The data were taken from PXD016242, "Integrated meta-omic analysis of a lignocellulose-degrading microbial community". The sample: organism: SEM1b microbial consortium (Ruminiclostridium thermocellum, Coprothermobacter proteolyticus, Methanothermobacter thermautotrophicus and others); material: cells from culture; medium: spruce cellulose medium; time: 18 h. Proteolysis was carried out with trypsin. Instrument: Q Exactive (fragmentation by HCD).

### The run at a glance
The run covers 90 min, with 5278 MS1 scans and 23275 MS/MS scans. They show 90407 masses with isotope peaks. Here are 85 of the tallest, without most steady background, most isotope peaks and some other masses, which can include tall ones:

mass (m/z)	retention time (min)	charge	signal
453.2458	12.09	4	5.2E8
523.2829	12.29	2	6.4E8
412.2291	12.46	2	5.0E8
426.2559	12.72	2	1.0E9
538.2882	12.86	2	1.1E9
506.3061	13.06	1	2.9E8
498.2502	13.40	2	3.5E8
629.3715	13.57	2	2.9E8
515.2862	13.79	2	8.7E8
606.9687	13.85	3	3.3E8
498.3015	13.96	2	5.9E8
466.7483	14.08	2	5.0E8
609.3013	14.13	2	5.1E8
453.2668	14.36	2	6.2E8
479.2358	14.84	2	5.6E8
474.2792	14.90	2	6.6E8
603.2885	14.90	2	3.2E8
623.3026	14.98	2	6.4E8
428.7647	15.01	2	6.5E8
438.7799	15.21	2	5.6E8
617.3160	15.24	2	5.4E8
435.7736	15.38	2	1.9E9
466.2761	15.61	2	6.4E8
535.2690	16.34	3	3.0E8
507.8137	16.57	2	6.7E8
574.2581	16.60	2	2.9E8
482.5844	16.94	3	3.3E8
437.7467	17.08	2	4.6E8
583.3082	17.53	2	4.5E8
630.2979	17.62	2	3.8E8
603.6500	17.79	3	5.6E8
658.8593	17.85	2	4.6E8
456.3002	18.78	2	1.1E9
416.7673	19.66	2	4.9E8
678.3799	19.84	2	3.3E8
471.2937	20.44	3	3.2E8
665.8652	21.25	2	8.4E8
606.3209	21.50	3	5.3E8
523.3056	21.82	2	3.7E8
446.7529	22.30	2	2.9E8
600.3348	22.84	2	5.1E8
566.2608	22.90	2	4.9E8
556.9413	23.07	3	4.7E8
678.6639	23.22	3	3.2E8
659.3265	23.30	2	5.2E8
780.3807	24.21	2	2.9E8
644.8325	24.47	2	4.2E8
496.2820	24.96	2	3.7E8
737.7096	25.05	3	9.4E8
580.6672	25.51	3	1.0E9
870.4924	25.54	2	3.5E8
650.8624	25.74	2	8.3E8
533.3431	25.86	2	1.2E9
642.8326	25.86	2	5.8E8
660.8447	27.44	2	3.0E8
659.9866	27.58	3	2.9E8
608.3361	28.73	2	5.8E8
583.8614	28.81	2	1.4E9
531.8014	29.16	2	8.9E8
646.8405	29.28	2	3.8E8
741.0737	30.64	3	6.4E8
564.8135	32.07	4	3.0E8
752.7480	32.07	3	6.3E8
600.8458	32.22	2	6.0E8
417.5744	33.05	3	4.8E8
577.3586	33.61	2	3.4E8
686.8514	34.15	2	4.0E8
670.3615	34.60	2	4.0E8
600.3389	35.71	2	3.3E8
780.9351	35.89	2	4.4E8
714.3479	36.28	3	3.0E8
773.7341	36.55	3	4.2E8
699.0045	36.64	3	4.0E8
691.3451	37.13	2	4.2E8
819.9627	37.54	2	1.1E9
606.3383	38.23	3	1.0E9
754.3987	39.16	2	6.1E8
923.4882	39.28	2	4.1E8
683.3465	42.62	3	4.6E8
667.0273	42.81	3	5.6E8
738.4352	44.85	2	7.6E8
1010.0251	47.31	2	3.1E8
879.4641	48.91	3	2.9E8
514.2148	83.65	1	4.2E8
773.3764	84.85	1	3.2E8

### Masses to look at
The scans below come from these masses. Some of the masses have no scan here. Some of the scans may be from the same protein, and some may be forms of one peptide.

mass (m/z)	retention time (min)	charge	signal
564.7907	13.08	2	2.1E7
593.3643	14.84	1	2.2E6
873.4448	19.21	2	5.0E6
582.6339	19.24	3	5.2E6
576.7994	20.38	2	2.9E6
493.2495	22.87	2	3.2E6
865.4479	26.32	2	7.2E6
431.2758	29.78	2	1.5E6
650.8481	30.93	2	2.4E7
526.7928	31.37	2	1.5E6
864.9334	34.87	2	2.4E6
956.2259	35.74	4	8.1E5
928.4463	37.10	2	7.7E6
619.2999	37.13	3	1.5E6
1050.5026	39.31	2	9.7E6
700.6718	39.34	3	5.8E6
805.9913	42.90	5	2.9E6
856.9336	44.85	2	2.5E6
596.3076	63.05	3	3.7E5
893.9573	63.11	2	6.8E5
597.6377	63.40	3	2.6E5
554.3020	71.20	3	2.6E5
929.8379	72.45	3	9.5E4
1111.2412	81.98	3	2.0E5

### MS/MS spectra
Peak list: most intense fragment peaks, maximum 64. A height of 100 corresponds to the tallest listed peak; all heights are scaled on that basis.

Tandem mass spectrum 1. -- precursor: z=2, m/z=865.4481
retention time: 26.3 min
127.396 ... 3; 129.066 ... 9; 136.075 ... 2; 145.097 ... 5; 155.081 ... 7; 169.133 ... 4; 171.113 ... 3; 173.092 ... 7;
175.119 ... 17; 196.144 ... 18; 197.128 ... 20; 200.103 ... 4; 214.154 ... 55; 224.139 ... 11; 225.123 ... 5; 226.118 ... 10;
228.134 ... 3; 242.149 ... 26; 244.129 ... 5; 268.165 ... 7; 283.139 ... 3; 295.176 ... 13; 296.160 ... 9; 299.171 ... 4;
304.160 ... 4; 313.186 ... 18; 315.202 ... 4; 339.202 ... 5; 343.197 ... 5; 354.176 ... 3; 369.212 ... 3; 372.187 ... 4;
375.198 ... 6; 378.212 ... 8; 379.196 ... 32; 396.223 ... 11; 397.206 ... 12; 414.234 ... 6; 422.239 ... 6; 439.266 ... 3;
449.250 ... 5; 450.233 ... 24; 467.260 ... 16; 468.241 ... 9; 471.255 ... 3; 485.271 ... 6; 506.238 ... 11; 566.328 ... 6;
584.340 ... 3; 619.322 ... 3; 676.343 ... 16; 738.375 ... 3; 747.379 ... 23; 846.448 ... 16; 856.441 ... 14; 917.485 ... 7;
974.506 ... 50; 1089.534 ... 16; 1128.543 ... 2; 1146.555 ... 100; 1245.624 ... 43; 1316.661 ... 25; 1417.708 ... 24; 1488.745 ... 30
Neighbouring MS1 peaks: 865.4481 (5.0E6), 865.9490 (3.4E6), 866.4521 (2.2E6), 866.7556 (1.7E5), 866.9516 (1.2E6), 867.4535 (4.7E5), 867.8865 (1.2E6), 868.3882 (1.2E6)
Proposed sequence: QIATAVGDGAVAGIMAER (firm)
Peak labels: y12 = 1146.56, a2 = 214.15, y10 = 974.51, y13 = 1245.62, y16 = 1488.75, b2 = 242.15, y14 = 1316.66, y15 = 1417.71, y7 = 747.38, b3 = 313.19, y1 = 175.12, y8 = 846.45, y11 = 1089.53, y6 = 676.34, b5-H2O = 467.26, p-H2O++ = 856.44, b3-H2O = 295.18, b4-NH3 = 397.21, y4 = 506.24, b4-H2O = 396.22, b2-H2O = 224.14, internal-ATA-H2O = 226.12, b3-NH3 = 296.16, b5-NH3 = 468.24, internal-GA = 129.07, internal-AT = 173.09, internal-AT-H2O = 155.08, y9 = 917.49, b6-H2O = 566.33, b4 = 414.23, y3 = 375.20, b5 = 485.27, internal-ATA = 244.13, b2-NH3 = 225.12, internal-ATAV = 343.20, internal-AT-CO = 145.10, internal-GAVA = 299.17, y2 = 304.16, internal-AVG = 228.13, b6 = 584.34, b8-H2O = 738.38, y5 = 619.32, internal-AV = 171.11, y12-H2O = 1128.54

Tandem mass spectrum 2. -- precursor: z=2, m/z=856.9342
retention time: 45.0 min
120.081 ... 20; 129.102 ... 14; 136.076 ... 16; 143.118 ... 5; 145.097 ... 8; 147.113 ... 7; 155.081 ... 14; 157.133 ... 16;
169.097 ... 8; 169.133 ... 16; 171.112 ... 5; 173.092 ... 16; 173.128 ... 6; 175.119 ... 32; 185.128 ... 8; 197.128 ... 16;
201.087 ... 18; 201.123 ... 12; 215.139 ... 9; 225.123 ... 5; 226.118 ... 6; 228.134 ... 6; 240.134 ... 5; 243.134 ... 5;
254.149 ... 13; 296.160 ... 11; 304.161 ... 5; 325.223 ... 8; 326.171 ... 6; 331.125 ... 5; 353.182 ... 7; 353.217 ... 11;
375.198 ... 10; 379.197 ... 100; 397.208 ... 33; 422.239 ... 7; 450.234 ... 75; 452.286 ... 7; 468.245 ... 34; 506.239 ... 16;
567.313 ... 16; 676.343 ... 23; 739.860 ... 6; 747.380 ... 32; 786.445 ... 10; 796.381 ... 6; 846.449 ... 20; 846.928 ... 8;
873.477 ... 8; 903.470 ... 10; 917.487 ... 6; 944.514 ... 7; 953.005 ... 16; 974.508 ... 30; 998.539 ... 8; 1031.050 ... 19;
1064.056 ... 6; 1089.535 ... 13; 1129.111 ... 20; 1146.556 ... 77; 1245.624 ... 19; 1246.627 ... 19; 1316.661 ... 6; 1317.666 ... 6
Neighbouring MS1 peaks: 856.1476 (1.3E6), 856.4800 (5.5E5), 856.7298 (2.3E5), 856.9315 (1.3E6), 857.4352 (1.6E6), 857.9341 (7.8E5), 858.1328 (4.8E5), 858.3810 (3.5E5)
Relative to scan 1, this peptide measures about 17.03 Da lighter. The peaks in common include scan 1's y7, y8, y9, y10, y11, y12, y13 and y14. Moved by the same mass: that scan's b2 to 225.12, b3 to 296.16, b4 to 397.21, b5 to 468.25, b6 to 567.31.
Proposed sequence: [Gln->pyro-Glu]-QIATAVGDGAVAGIMAER (firm)
Peak labels: b4-H2O = 379.20, y12 = 1146.56, b5-H2O = 450.23, b5 = 468.25, b4 = 397.21, y7 = 747.38, y1 = 175.12, y10 = 974.51, y6 = 676.34, y8 = 846.45, y13 13C = 1246.63, y13 = 1245.62, internal-AE = 201.09, internal-IA-CO = 157.13, a2 = 197.13, b6 = 567.31, internal-AT = 173.09, y4 = 506.24, internal-AT-H2O = 155.08, y11 = 1089.54, b3 = 296.16, y3 = 375.20, internal-IA = 185.13, internal-AT-CO = 145.10, internal-AVG = 228.13, y9 = 917.49, b9 = 796.38, y14 13C = 1317.67, y14 = 1316.66, y2 = 304.16, internal-AV-CO = 143.12, internal-AV = 171.11, b2 = 225.12

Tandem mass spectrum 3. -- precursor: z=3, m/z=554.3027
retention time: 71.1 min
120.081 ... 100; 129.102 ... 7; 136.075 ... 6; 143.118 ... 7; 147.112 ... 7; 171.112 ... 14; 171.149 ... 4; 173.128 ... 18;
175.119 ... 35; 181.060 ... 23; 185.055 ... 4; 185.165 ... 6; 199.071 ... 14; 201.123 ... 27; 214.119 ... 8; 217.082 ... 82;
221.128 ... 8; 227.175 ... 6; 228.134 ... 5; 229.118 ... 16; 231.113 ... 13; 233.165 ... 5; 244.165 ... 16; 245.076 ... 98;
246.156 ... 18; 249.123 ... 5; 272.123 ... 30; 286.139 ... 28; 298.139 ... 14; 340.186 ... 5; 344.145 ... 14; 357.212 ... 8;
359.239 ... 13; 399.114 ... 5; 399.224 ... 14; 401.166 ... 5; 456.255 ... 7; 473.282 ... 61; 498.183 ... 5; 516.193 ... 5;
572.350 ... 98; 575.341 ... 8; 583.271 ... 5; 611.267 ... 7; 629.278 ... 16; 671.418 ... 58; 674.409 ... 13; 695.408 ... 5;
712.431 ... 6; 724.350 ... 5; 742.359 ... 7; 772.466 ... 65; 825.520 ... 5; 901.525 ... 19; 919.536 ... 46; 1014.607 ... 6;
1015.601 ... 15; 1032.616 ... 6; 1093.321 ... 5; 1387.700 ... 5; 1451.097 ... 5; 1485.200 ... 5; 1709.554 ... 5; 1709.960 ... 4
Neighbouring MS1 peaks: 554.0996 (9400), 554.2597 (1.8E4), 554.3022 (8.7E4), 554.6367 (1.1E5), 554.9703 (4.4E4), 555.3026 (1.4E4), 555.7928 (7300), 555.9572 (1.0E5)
Proposed sequence: DEVGDLLFTVVNLAR (firm)
Peak labels: immonium F = 120.08, b2 = 245.08, y5 = 572.35, a2 = 217.08, y7 = 772.47, y4 = 473.28, y6 = 671.42, y8 = 919.54, y1 = 175.12, internal-VGD = 272.12, internal-EVG = 286.14, internal-TV = 201.12, y8-H2O = 901.53, y2 = 246.16, internal-TV-CO = 173.13, b6 = 629.28, internal-EV = 229.12, y9-NH3 = 1015.60, b3 = 344.15, internal-GDLL = 399.22, y3 = 359.24, internal-FT-H2O = 231.11, internal-VN = 214.12, internal-FT-CO = 221.13, b7 = 742.36, b6-H2O = 611.27, y4-NH3 = 456.26, y9 = 1032.62, internal-LL = 227.18, y9-H2O = 1014.61, internal-NL = 228.13, internal-FT = 249.12, b5-H2O = 498.18, b5 = 516.19, b4 = 401.17, b7-H2O = 724.35

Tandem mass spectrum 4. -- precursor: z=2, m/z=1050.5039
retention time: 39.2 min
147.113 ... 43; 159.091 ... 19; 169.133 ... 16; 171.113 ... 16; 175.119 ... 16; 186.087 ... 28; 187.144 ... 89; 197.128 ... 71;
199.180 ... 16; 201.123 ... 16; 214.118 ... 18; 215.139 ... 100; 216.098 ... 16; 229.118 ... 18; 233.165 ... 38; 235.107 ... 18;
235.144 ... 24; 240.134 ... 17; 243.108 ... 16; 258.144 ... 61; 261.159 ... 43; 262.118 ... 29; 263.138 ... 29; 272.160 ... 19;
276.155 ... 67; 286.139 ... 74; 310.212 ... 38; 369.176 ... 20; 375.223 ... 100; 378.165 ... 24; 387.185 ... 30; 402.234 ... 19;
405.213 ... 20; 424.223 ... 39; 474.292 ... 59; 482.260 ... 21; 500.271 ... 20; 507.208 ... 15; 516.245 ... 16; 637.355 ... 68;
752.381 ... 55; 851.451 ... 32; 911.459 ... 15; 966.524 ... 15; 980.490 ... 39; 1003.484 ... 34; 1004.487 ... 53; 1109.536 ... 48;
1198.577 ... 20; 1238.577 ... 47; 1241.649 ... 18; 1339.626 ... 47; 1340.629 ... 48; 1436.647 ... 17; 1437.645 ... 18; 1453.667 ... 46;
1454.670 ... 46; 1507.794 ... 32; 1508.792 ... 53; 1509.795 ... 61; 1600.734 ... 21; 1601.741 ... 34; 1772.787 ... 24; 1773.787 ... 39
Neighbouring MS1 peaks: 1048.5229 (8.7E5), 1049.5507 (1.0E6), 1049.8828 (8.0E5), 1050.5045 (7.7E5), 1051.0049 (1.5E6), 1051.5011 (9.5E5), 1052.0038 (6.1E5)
Proposed sequence: LSLGEFNTEEEVDYVVEK (firm)
Peak labels: y3 = 375.22, y5 = 637.36, y2 = 276.16, y2-H2O = 258.14, y4 = 474.29, y6 = 752.38, y11 13C = 1340.63, y9 = 1109.54, y11 = 1339.63, y10 = 1238.58, y12 13C = 1454.67, y12 = 1453.67, y1 = 147.11, y8 = 980.49, y13 13C = 1601.74, y7 = 851.45, internal-SLGE = 387.19, internal-VDY = 378.17, y13 = 1600.73, b5-H2O = 482.26, b5 = 500.27, y12-NH3 13C = 1437.65, y12-NH3 = 1436.65, b2 = 201.12, internal-EVDY = 507.21

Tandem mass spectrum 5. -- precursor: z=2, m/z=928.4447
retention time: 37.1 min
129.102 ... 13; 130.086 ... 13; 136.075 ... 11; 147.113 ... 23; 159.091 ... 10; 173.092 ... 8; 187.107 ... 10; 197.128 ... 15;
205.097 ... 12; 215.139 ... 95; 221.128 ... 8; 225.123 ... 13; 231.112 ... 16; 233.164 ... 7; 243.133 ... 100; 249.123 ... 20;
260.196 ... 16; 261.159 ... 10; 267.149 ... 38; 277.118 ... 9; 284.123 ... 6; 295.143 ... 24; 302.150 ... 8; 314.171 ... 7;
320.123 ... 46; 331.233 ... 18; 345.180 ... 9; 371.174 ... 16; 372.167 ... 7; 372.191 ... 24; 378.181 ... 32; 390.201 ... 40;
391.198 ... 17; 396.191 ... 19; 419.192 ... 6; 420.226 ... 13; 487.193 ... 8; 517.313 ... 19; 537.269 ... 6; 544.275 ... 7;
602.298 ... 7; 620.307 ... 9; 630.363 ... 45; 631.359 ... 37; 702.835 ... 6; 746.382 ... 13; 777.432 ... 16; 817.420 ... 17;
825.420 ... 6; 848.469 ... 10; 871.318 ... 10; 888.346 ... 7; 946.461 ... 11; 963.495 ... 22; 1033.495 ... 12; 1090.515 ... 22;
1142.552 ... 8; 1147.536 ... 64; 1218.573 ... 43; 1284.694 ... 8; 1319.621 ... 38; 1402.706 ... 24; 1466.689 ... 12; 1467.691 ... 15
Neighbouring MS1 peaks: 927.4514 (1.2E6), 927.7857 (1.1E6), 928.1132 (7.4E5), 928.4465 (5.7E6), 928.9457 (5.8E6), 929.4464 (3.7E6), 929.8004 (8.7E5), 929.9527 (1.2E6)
Proposed sequence: EIFFTAGGSEADNWALK (firm)
Peak labels: b2 = 243.13, a2 = 215.14, y11 = 1147.54, y12 = 1218.57, b3 = 390.20, internal-FF-CO = 267.15, y13 = 1319.62, y5 = 631.36, internal-FFT-H2O = 378.18, b3-H2O = 372.19, internal-FF = 295.14, y1 = 147.11, y10 = 1090.52, internal-FT = 249.12, internal-FFT = 396.19, y4 = 517.31, y3 = 331.23, y7 = 817.42, internal-FT-H2O = 231.11, y2 = 260.20, y14 13C = 1467.69, y1-NH3 = 130.09, y6 = 746.38, b2-H2O = 225.12, y1-H2O = 129.10, y9 = 1033.50, y14 = 1466.69, y8 = 946.46, immonium W = 159.09, internal-IF = 261.16, b5-H2O = 620.31, internal-ADNW = 487.19, internal-TA = 173.09, internal-FT-CO = 221.13, internal-NWA = 372.17, internal-IF-CO = 233.16, b4 = 537.27

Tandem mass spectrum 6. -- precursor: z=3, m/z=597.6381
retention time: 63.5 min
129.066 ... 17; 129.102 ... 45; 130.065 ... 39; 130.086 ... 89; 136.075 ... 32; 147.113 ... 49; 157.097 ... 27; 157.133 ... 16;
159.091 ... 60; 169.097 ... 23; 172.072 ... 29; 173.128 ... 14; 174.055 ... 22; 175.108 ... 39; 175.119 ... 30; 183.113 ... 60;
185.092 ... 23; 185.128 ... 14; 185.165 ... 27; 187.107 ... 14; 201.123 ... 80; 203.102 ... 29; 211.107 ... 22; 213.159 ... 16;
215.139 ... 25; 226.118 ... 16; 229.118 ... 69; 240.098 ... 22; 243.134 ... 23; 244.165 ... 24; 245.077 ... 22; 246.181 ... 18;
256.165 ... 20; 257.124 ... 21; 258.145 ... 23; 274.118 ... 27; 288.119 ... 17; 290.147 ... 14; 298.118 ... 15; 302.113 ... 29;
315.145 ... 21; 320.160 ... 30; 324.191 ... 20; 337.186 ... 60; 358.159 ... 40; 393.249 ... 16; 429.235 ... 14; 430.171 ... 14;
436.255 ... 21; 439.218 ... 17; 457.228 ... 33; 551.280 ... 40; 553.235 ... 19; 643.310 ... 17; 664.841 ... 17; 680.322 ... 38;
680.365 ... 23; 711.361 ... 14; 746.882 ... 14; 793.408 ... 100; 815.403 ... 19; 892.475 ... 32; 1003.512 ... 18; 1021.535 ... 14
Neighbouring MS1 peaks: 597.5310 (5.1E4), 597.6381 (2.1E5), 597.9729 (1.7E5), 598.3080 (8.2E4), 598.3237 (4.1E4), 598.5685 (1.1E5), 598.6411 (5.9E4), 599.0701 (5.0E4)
Proposed sequence: EVIDWQQVLEDVW[Trp->Kynurenin]K (good)
Peak labels: y6 = 793.41, y1-NH3 = 130.09, a2 = 201.12, b2 = 229.12, immonium W = 159.09, y2 = 337.19, y1 = 147.11, y1-H2O = 129.10, internal-LED = 358.16, y4 = 551.28, y5 = 680.32, b4 = 457.23, y7 = 892.48, y2-NH3 = 320.16, internal-DW = 302.11, internal-VI-CO = 185.17, internal-DW-CO = 274.12, internal-LE-CO = 215.14, y2++ = 169.10, internal-LE = 243.13, internal-ED = 245.08, b2-H2O = 211.11, internal-WQ = 315.15, internal-QQ = 257.12, y3 = 436.26, b3-H2O = 324.19, y8-NH3 = 1003.51, b4-H2O = 439.22, b5 = 643.31, internal-VI = 213.16, internal-DWQ = 430.17, a4 = 429.24, internal-VW[Trp->Kynurenin] = 290.15

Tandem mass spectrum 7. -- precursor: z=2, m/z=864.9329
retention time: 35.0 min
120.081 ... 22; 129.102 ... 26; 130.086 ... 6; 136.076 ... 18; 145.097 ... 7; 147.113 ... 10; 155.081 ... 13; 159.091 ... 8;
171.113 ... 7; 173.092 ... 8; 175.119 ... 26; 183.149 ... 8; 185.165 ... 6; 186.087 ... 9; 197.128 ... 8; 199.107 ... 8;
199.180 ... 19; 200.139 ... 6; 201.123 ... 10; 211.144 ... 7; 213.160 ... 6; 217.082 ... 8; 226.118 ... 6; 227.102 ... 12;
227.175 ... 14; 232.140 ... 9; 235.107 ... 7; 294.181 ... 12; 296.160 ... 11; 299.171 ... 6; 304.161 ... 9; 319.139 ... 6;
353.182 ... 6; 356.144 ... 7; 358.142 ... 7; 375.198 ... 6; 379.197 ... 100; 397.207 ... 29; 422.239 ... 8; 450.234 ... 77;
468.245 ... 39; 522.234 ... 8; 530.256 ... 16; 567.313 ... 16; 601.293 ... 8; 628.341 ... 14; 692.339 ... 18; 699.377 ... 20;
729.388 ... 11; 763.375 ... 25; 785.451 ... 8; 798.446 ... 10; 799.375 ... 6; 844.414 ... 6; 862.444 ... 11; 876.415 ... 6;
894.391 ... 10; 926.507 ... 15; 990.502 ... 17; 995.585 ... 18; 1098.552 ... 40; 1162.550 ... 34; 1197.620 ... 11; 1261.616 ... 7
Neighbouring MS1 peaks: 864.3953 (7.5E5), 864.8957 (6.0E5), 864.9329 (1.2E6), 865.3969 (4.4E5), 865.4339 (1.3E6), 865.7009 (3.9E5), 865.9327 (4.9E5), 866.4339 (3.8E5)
Against scan 2, the neutral mass is about 16.00 Da heavier. The peaks in common include that scan's b3, b4, b5, b6, y1, y2 and y3. Shifted by that mass: that scan's y4 to 522.23, y6 to 692.34, y7 to 763.38, y8 to 862.44, y10 to 990.50.
Proposed sequence: [Gln->pyro-Glu]-QIATAVGDGAVAGIM[Oxidation]AER (firm)
Peak labels: b4-H2O = 379.20, b5-H2O = 450.23, y12-CH4SO = 1098.55, b5 = 468.25, y12 = 1162.55, b4 = 397.21, y1 = 175.12, y7 = 763.38, y7-CH4SO = 699.38, y6 = 692.34, y10 = 990.50, b6 = 567.31, y10-CH4SO = 926.51, y6-CH4SO = 628.34, internal-AT-H2O = 155.08, b3 = 296.16, y8 = 862.44, y13-CH4SO = 1197.62, y8-CH4SO = 798.45, y2 = 304.16, a2 = 197.13, y4 = 522.23, internal-AT = 173.09, y13 = 1261.62, internal-AV = 171.11, internal-AT-CO = 145.10, y3 = 375.20, internal-GAVA = 299.17

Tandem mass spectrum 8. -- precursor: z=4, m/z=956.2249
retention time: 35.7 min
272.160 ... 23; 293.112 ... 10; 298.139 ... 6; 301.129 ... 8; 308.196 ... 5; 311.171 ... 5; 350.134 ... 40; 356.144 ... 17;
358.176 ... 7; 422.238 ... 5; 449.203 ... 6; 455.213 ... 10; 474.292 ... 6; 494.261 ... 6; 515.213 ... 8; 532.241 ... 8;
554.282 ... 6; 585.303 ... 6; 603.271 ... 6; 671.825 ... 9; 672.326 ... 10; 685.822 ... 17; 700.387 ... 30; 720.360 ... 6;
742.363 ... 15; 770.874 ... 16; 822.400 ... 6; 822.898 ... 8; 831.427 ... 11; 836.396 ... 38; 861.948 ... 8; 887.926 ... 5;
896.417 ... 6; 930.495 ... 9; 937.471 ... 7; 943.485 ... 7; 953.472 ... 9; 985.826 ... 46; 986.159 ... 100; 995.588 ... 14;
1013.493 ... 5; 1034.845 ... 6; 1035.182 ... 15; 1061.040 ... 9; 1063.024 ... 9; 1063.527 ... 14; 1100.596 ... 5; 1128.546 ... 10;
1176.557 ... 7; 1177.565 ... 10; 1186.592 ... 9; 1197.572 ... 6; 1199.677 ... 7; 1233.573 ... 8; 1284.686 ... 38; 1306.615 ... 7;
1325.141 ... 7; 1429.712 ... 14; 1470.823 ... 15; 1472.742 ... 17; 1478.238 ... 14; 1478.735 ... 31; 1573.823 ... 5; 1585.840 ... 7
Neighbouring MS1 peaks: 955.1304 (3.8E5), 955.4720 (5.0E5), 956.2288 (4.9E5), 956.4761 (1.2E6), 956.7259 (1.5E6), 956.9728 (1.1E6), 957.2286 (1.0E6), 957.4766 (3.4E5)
Proposed sequence: no reliable match

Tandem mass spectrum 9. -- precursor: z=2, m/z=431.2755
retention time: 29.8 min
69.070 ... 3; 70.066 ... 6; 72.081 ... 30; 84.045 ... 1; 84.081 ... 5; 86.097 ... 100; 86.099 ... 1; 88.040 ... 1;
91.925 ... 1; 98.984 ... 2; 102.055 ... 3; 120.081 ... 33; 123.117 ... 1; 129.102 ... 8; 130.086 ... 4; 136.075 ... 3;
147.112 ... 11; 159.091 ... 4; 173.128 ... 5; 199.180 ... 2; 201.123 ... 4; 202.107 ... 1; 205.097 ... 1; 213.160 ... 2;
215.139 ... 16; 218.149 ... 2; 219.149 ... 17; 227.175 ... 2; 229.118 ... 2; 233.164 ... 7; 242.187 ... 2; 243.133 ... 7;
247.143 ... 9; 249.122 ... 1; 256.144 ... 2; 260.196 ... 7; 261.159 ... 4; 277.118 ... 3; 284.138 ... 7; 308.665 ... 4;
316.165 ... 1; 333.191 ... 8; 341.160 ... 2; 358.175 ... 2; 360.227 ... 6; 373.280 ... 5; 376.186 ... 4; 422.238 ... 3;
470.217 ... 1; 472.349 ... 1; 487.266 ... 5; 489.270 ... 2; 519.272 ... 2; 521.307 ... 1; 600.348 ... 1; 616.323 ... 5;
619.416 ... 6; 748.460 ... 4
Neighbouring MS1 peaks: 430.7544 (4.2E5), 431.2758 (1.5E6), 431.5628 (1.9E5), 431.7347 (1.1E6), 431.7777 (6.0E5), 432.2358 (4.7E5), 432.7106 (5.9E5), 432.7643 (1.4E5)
Proposed sequence: IEFVLLK (good); else LEFVLIK (speculative)
Peak labels for the leading candidate: immonium L/I = 86.10, immonium F = 120.08, immonium V = 72.08, internal-FV-CO = 219.15, a2 = 215.14, y1 = 147.11, internal-FV = 247.14, y1-H2O = 129.10, y2 = 260.20, b2 = 243.13, internal-FVL = 360.23, y5 = 619.42, y3 = 373.28, immonium K-NH3 = 84.08, internal-EFV = 376.19, y1-NH3 = 130.09, y6 = 748.46, immonium E = 102.06, internal-EF = 277.12, internal-LL-CO = 199.18, internal-VL = 213.16, internal-EFV-H2O = 358.18, b4 = 489.27, y2-H2O = 242.19, internal-LL = 227.18, y4 = 472.35, immonium E-H2O = 84.05, internal-EF-CO = 249.12

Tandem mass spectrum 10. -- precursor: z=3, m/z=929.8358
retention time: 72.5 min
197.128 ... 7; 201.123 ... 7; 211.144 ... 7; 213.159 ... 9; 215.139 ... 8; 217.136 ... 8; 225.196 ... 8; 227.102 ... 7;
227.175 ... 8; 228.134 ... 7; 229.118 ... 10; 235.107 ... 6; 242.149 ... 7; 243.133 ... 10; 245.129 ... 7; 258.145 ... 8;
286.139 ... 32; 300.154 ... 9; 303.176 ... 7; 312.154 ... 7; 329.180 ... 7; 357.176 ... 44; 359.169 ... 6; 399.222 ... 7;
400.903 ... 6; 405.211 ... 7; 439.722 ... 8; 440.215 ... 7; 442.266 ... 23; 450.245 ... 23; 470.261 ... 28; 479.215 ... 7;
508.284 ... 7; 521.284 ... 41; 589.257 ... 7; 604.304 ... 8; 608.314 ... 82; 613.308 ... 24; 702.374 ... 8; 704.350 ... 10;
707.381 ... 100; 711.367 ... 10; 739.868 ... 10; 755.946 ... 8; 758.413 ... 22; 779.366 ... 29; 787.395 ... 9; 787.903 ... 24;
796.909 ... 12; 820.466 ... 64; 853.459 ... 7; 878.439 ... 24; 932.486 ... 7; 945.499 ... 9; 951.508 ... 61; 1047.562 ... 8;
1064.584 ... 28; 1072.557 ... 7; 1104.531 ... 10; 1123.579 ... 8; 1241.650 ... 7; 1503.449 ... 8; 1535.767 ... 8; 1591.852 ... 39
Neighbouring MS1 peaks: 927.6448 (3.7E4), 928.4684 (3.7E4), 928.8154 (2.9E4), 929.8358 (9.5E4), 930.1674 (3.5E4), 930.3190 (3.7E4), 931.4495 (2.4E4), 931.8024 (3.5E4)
Proposed sequence: AIDGLITNFHLPESTLLMLVSAFAGR via the M+1 peak (firm)
Peak labels: y7 = 707.38, y6 = 608.31, y8 = 820.47, y9 = 951.51, b4 = 357.18, y5 = 521.28, y15 = 1591.85, internal-IDG = 286.14, y10 = 1064.58, b5 = 470.26, y4 = 450.25, a5 = 442.27, b15-NH3++ = 796.91, internal-ID = 229.12, b13++ = 711.37, b9 = 945.50, internal-LV = 213.16, b3 = 300.15, internal-VSA = 258.15, internal-IT = 215.14, y10-NH3 = 1047.56, b13-H2O++ = 702.37, internal-LI = 227.18, internal-LM-CO = 217.14, internal-IDGL = 399.22, internal-PE = 227.10, internal-LM = 245.13, internal-ID-CO = 201.12, internal-LP = 211.14, a4 = 329.18, internal-IT-H2O = 197.13, y3 = 303.18, internal-VSAF = 405.21

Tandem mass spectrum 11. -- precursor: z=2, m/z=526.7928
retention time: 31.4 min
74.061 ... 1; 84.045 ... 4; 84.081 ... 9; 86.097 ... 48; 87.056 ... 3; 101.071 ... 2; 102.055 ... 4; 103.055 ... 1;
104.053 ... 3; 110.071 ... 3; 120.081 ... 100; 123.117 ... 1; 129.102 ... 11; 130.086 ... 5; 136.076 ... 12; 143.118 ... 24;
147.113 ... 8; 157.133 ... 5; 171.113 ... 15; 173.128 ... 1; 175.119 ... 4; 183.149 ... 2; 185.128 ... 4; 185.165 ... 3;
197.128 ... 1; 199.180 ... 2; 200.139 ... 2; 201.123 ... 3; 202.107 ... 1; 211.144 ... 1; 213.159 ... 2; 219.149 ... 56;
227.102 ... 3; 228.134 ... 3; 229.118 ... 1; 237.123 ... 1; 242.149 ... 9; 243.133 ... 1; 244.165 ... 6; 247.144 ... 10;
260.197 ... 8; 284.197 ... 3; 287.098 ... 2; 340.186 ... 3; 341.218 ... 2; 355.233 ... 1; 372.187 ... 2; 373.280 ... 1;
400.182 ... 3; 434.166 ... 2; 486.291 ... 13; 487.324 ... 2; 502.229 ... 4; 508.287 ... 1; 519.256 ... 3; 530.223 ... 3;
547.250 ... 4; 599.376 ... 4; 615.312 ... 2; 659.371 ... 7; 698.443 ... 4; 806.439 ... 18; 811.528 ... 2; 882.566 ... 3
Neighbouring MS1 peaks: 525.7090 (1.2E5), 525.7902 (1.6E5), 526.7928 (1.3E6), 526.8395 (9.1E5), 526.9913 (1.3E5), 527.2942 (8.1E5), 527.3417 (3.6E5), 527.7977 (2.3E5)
Proposed sequence: FVFGDNLLK (firm)
Peak labels: immonium F = 120.08, a2 = 219.15, immonium L/I = 86.10, y7 = 806.44, y1-H2O = 129.10, b2 = 247.14, immonium K-NH3 = 84.08, y1 = 147.11, y2 = 260.20, y6 = 659.37, y4++ = 244.17, y1-NH3 = 130.09, internal-GDNL = 400.18, internal-NL = 228.13, immonium N = 87.06, internal-GDN = 287.10, y4 = 487.32, internal-FGDN = 434.17, internal-NLL = 341.22, internal-NL-CO = 200.14, y3 = 373.28
Likely co-fragmented peptide: AVALVLPELK, charge 2, m/z 526.84; its peaks: b2 = 171.11, b3 = 242.15, b4 = 355.23, y4 = 486.29, y5 = 599.38, y6 = 698.44, y7 = 811.53, y8 = 882.57

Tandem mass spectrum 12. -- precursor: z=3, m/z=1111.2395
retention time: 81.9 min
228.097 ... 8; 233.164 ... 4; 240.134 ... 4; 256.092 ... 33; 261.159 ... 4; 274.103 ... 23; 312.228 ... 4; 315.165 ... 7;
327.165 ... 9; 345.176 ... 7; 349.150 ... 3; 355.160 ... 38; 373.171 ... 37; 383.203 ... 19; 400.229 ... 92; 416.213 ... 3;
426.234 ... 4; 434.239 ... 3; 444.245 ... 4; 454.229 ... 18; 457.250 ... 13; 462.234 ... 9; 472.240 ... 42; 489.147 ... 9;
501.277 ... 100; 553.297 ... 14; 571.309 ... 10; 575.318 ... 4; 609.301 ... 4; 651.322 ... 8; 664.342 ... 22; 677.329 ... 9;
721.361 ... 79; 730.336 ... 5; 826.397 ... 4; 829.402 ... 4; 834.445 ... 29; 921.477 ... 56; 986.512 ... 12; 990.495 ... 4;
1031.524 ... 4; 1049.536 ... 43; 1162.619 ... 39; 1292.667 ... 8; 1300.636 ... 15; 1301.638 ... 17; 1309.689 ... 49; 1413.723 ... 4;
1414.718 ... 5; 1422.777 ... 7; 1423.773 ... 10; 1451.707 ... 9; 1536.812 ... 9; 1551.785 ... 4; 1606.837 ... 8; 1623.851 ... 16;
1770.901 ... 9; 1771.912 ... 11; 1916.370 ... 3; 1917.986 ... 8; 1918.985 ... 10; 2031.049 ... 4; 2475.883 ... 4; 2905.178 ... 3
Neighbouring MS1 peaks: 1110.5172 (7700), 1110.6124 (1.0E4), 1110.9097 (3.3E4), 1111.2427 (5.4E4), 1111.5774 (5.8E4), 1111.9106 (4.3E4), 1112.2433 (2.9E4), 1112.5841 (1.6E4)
Proposed sequence: DGTVVVTSNLENALFFSNLFLQSLGYTPQR via the M+1 peak (firm)
Peak labels: y4 = 501.28, y3 = 400.23, y6 = 721.36, y8 = 921.48, y11 = 1309.69, y9 = 1049.54, b5 = 472.24, y10 = 1162.62, b4-H2O = 355.16, b4 = 373.17, b3-H2O = 256.09, y7 = 834.45, b3 = 274.10, y5 = 664.34, y3-NH3 = 383.20, b5-H2O = 454.23, b13 13C = 1301.64, y14 = 1623.85, b13 = 1300.64, b6-H2O = 553.30, b10 = 986.51, y15 13C = 1771.91, y12 13C = 1423.77, y16 13C = 1918.99, b6 = 571.31, y13 = 1536.81, internal-FSNL = 462.23, internal-TPQ = 327.17, y15 = 1770.90, y11-NH3 = 1292.67, y16 = 1917.99, a4 = 345.18, internal-SNL = 315.17, y12 = 1422.78, b14 13C = 1414.72, y9-H2O = 1031.52, a5 = 444.25, b14 = 1413.72, internal-LF = 261.16, internal-LF-CO = 233.16, y17 = 2031.05, internal-TSNL = 416.21, internal-FSN = 349.15

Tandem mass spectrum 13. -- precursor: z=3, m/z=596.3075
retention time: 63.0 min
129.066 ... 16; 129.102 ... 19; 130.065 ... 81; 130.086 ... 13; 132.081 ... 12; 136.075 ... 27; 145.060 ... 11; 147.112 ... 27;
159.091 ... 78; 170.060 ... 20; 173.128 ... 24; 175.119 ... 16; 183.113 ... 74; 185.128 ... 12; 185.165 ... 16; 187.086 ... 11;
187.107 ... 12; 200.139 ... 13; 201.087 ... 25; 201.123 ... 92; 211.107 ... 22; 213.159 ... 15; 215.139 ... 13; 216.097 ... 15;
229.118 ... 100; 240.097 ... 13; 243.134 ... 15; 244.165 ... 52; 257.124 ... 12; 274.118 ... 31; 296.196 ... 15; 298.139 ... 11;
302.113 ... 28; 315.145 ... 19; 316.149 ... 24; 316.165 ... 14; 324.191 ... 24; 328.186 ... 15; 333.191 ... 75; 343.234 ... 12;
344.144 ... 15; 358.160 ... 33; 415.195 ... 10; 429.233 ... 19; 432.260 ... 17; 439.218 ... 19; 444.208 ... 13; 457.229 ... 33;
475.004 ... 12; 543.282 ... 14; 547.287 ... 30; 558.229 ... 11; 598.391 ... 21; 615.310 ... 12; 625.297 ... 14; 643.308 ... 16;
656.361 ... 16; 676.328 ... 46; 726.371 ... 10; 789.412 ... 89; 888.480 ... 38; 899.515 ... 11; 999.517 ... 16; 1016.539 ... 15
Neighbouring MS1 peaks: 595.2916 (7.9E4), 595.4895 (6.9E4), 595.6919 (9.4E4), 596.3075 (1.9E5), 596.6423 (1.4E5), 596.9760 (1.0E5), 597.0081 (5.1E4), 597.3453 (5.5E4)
Against scan 6, this peptide measures about 3.99 Da lighter. Recurring here: scan 6's b2, b4, b5 and y1. Shifted by that mass: that scan's y2 to 333.19, y3 to 432.26, y4 to 547.29, y5 to 676.33, y6 to 789.41.
Proposed sequence: EVIDWQQVLEDVWK (firm)
Peak labels: b2 = 229.12, a2 = 201.12, y6 = 789.41, immonium W = 159.09, y2 = 333.19, y5 = 676.33, y7 = 888.48, b4 = 457.23, internal-LED = 358.16, internal-DW-CO = 274.12, y4 = 547.29, internal-DW = 302.11, y1 = 147.11, b3-H2O = 324.19, b2-H2O = 211.11, a4 = 429.23, internal-WQ = 315.15, y1-H2O = 129.10, b4-H2O = 439.22, y3 = 432.26, y8-NH3 = 999.52, internal-VI-CO = 185.17, b5 = 643.31, internal-EDV = 344.14, internal-VI = 213.16, y8 = 1016.54, internal-LE = 243.13, internal-VID = 328.19, b5-H2O = 625.30, y2-NH3 = 316.17, y1-NH3 = 130.09, internal-LE-CO = 215.14, internal-QQ = 257.12, a5 = 615.31, internal-DWQQ = 558.23, internal-IDW = 415.20

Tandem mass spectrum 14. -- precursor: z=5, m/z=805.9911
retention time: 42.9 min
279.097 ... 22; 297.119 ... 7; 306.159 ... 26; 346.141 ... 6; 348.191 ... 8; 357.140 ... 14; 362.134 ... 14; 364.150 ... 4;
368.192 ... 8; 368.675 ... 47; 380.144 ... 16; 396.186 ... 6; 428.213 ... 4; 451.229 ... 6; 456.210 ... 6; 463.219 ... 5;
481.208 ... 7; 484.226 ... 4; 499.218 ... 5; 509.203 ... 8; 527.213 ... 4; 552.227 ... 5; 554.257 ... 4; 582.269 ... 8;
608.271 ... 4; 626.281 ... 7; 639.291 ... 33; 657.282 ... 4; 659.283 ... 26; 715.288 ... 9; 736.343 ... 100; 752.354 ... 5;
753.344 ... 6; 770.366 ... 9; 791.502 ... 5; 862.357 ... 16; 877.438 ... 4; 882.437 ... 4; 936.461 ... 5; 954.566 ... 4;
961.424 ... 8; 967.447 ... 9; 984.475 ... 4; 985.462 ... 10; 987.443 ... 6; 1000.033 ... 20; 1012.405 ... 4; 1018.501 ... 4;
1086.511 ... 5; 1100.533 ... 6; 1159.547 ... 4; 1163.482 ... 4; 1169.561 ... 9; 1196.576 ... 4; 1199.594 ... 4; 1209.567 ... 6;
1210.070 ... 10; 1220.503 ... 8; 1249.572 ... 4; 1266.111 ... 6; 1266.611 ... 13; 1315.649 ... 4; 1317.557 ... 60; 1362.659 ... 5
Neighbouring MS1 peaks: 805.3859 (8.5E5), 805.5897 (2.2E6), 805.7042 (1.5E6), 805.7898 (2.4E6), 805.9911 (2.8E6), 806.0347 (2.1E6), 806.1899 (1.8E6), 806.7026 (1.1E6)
Proposed sequence: no reliable match

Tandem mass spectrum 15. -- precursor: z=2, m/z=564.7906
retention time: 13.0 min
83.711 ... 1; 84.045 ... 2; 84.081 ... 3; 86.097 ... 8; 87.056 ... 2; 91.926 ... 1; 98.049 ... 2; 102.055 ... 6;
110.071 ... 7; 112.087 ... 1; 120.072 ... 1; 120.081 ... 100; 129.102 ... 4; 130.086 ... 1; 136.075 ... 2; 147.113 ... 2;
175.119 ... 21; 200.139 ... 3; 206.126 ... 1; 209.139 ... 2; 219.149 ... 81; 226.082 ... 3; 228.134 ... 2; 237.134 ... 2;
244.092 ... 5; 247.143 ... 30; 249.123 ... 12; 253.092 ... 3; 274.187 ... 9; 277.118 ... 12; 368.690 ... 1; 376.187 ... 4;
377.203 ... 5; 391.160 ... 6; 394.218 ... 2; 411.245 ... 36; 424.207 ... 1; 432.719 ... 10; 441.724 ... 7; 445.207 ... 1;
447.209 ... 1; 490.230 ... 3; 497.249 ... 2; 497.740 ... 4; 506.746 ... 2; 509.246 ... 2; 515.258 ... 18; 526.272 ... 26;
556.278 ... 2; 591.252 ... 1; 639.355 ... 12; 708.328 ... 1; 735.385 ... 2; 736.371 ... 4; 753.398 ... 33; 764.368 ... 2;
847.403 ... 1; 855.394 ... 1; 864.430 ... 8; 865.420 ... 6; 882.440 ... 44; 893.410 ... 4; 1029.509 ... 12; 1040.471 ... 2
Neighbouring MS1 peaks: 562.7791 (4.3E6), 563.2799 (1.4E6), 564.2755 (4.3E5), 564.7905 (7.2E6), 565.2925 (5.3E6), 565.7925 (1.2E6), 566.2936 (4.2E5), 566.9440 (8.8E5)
Proposed sequence: IFDNIDHVR (firm)
Peak labels: immonium F = 120.08, y3 = 411.25, y6 = 753.40, y4 = 526.27, y1 = 175.12, y5 = 639.36, y2 = 274.19, immonium L/I = 86.10, immonium H = 110.07, y6++ = 377.20, b3 = 376.19, y6-NH3 = 736.37, internal-NI-CO = 200.14, b4 = 490.23, internal-DH = 253.09, y3-NH3 = 394.22, internal-HV-CO = 209.14, p-NH3++ = 556.28, y4-NH3 = 509.25, immonium N = 87.06, internal-NI = 228.13, internal-HV = 237.13, y6-H2O = 735.39, y6-NH3++ = 368.69, immonium R-NH3 = 112.09, b7 = 855.39

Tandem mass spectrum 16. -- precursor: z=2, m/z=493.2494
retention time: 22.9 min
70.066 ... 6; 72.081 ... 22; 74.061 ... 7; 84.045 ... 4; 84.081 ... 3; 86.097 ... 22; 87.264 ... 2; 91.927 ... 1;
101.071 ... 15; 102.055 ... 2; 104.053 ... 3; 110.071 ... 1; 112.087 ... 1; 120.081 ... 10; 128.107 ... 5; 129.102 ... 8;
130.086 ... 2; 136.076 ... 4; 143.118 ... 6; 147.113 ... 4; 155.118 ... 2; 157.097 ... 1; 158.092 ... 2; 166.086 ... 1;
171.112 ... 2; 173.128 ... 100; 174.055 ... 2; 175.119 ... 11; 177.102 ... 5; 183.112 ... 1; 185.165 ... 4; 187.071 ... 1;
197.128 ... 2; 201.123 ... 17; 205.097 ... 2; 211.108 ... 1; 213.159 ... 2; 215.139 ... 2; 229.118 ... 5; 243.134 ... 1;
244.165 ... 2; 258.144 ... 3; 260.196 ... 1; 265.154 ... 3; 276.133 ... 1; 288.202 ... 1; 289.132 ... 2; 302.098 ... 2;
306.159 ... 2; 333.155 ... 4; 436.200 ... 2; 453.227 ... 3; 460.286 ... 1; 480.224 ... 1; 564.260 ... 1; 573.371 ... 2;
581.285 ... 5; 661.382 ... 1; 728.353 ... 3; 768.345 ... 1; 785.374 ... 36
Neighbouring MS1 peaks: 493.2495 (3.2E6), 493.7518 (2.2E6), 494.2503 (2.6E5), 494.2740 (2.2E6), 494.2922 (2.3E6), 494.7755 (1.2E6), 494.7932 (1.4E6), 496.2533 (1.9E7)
Proposed sequence: TVGFQFMR (firm)
Peak labels: a2 = 173.13, y6 = 785.37, immonium V = 72.08, b2 = 201.12, immonium Q = 101.07, y1 = 175.12, immonium F = 120.08, internal-VG-CO = 129.10, a1 = 74.06, y4 = 581.29, internal-GF-CO = 177.10, immonium Q-NH3 = 84.05, internal-GFQ = 333.16, b3 = 258.14, y5 = 728.35, y3 = 453.23, immonium M = 104.05, y1-NH3 = 158.09, y2-NH3 = 289.13, internal-GF = 205.10, y2 = 306.16, y3-NH3 = 436.20, internal-FQ = 276.13, internal-VG = 157.10, internal-GFQF = 480.22, b2-H2O = 183.11, immonium R-NH3 = 112.09, y6-NH3 = 768.35, y4-NH3 = 564.26

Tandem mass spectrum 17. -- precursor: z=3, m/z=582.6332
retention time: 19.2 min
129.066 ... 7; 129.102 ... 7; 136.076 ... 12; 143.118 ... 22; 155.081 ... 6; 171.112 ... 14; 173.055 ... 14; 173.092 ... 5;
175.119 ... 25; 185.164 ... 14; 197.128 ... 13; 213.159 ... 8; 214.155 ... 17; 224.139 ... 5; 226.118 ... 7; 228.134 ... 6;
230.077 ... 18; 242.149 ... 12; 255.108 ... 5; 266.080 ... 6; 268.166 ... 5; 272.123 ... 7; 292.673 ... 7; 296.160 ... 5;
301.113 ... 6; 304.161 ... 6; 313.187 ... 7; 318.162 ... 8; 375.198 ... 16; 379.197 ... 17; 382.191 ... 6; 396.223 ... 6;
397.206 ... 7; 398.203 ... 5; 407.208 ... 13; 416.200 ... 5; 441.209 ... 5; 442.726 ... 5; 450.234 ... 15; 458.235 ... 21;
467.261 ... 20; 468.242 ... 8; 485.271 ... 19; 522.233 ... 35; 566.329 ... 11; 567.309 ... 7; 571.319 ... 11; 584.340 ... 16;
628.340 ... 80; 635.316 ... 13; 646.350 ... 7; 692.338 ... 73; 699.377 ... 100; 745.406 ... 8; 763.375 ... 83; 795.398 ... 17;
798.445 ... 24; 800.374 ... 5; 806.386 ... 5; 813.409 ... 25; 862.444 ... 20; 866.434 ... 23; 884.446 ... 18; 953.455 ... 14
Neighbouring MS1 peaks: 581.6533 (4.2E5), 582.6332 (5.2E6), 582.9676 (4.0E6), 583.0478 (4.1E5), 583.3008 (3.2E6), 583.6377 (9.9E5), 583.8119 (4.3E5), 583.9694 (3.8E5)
Against scan 1, the neutral mass is about 16.00 Da heavier. The peaks in common include scan 1's b2, b3, b5, b6, y1, y2 and y3. Shifted by that mass: scan 1's y4 to 522.23, y5 to 635.32, y6 to 692.34, y7 to 763.38, y8 to 862.44.
Proposed sequence: QIATAVGDGAVAGIM[Oxidation]AER (firm)
Peak labels: y7-CH4SO = 699.38, y7 = 763.38, y6-CH4SO = 628.34, y6 = 692.34, y4 = 522.23, y1 = 175.12, b9 = 813.41, y8-CH4SO = 798.45, b10-H2O = 866.43, internal-AV-CO = 143.12, y9-H2O++ = 458.24, b5-H2O = 467.26, y8 = 862.44, b5 = 485.27, b10 = 884.45, internal-GDG = 230.08, a2 = 214.16, b9-H2O = 795.40, b6 = 584.34, y3 = 375.20, internal-AV = 171.11, internal-GD = 173.06, y5 = 635.32, b2 = 242.15, b6-H2O = 566.33, y5-CH4SO = 571.32, b5-NH3 = 468.24, y5++ = 318.16, b4-NH3 = 397.21, b3 = 313.19, internal-GA = 129.07, b6-NH3 = 567.31, internal-VGD = 272.12, b4-H2O = 396.22, internal-AVG = 228.13, y2 = 304.16, internal-AT-H2O = 155.08, y7++ = 382.19, internal-GDGA = 301.11, internal-AT = 173.09, b3-NH3 = 296.16, b2-H2O = 224.14

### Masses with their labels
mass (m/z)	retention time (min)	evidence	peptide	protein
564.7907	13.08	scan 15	IFDNIDHVR	iscS
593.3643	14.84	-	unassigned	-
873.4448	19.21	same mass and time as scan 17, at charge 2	QIATAVGDGAVAGIM[Oxidation]AER	Thioredoxin reductase (A3DGT5)
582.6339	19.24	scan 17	QIATAVGDGAVAGIM[Oxidation]AER	Thioredoxin reductase (A3DGT5)
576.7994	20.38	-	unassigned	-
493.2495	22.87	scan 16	TVGFQFMR	MazG family protein (B5Y801)
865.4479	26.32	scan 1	QIATAVGDGAVAGIMAER	Thioredoxin reductase (A3DGT5)
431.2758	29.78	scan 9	IEFVLLK	queA
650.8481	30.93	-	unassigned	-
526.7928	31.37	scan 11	FVFGDNLLK	queA
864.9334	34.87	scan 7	[Gln->pyro-Glu]-QIATAVGDGAVAGIM[Oxidation]AER	Thioredoxin reductase (A3DGT5)
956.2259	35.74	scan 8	unassigned	-
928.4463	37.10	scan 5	EIFFTAGGSEADNWALK	iscS
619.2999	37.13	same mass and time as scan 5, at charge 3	EIFFTAGGSEADNWALK	iscS
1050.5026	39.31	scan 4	LSLGEFNTEEEVDYVVEK	iscS
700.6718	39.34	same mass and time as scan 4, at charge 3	LSLGEFNTEEEVDYVVEK	iscS
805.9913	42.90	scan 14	unassigned	-
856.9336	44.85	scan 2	[Gln->pyro-Glu]-QIATAVGDGAVAGIMAER	Thioredoxin reductase (A3DGT5)
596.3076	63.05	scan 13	EVIDWQQVLEDVWK	MazG family protein (B5Y801)
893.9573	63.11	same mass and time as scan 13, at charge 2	EVIDWQQVLEDVWK	MazG family protein (B5Y801)
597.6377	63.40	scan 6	EVIDWQQVLEDVW[Trp->Kynurenin]K	MazG family protein (B5Y801)
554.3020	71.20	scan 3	DEVGDLLFTVVNLAR	MazG family protein (B5Y801)
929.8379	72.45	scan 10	AIDGLITNFHLPESTLLMLVSAFAGR via the M+1 peak	queA
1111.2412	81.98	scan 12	DGTVVVTSNLENALFFSNLFLQSLGYTPQR via the M+1 peak	MazG family protein (B5Y801)

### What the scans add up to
- Scans 3, 6, 12, 13 and 16: 4 peptides of MazG family protein (COPRO5265_0540, B5Y801, Coprothermobacter proteolyticus). These scans cover residues 36-49, 56-85, 114-121 and 293-307 of its 352 residues.
- Scans 4, 5 and 15: 3 peptides of Cysteine desulfurase IscS (iscS, A0A1H2SK07, Tepidimicrobium xylanilyticum). These scans cover residues 65-81, 276-284 and 353-370 of its 392 residues.
- Scans 9, 10 and 11: 3 peptides of S-adenosylmethionine:tRNA ribosyltransferase-isomerase (queA, L7VRV4, Thermoclostridium stercorarium). These scans cover residues 119-125, 148-156 and 329-354 of its 381 residues.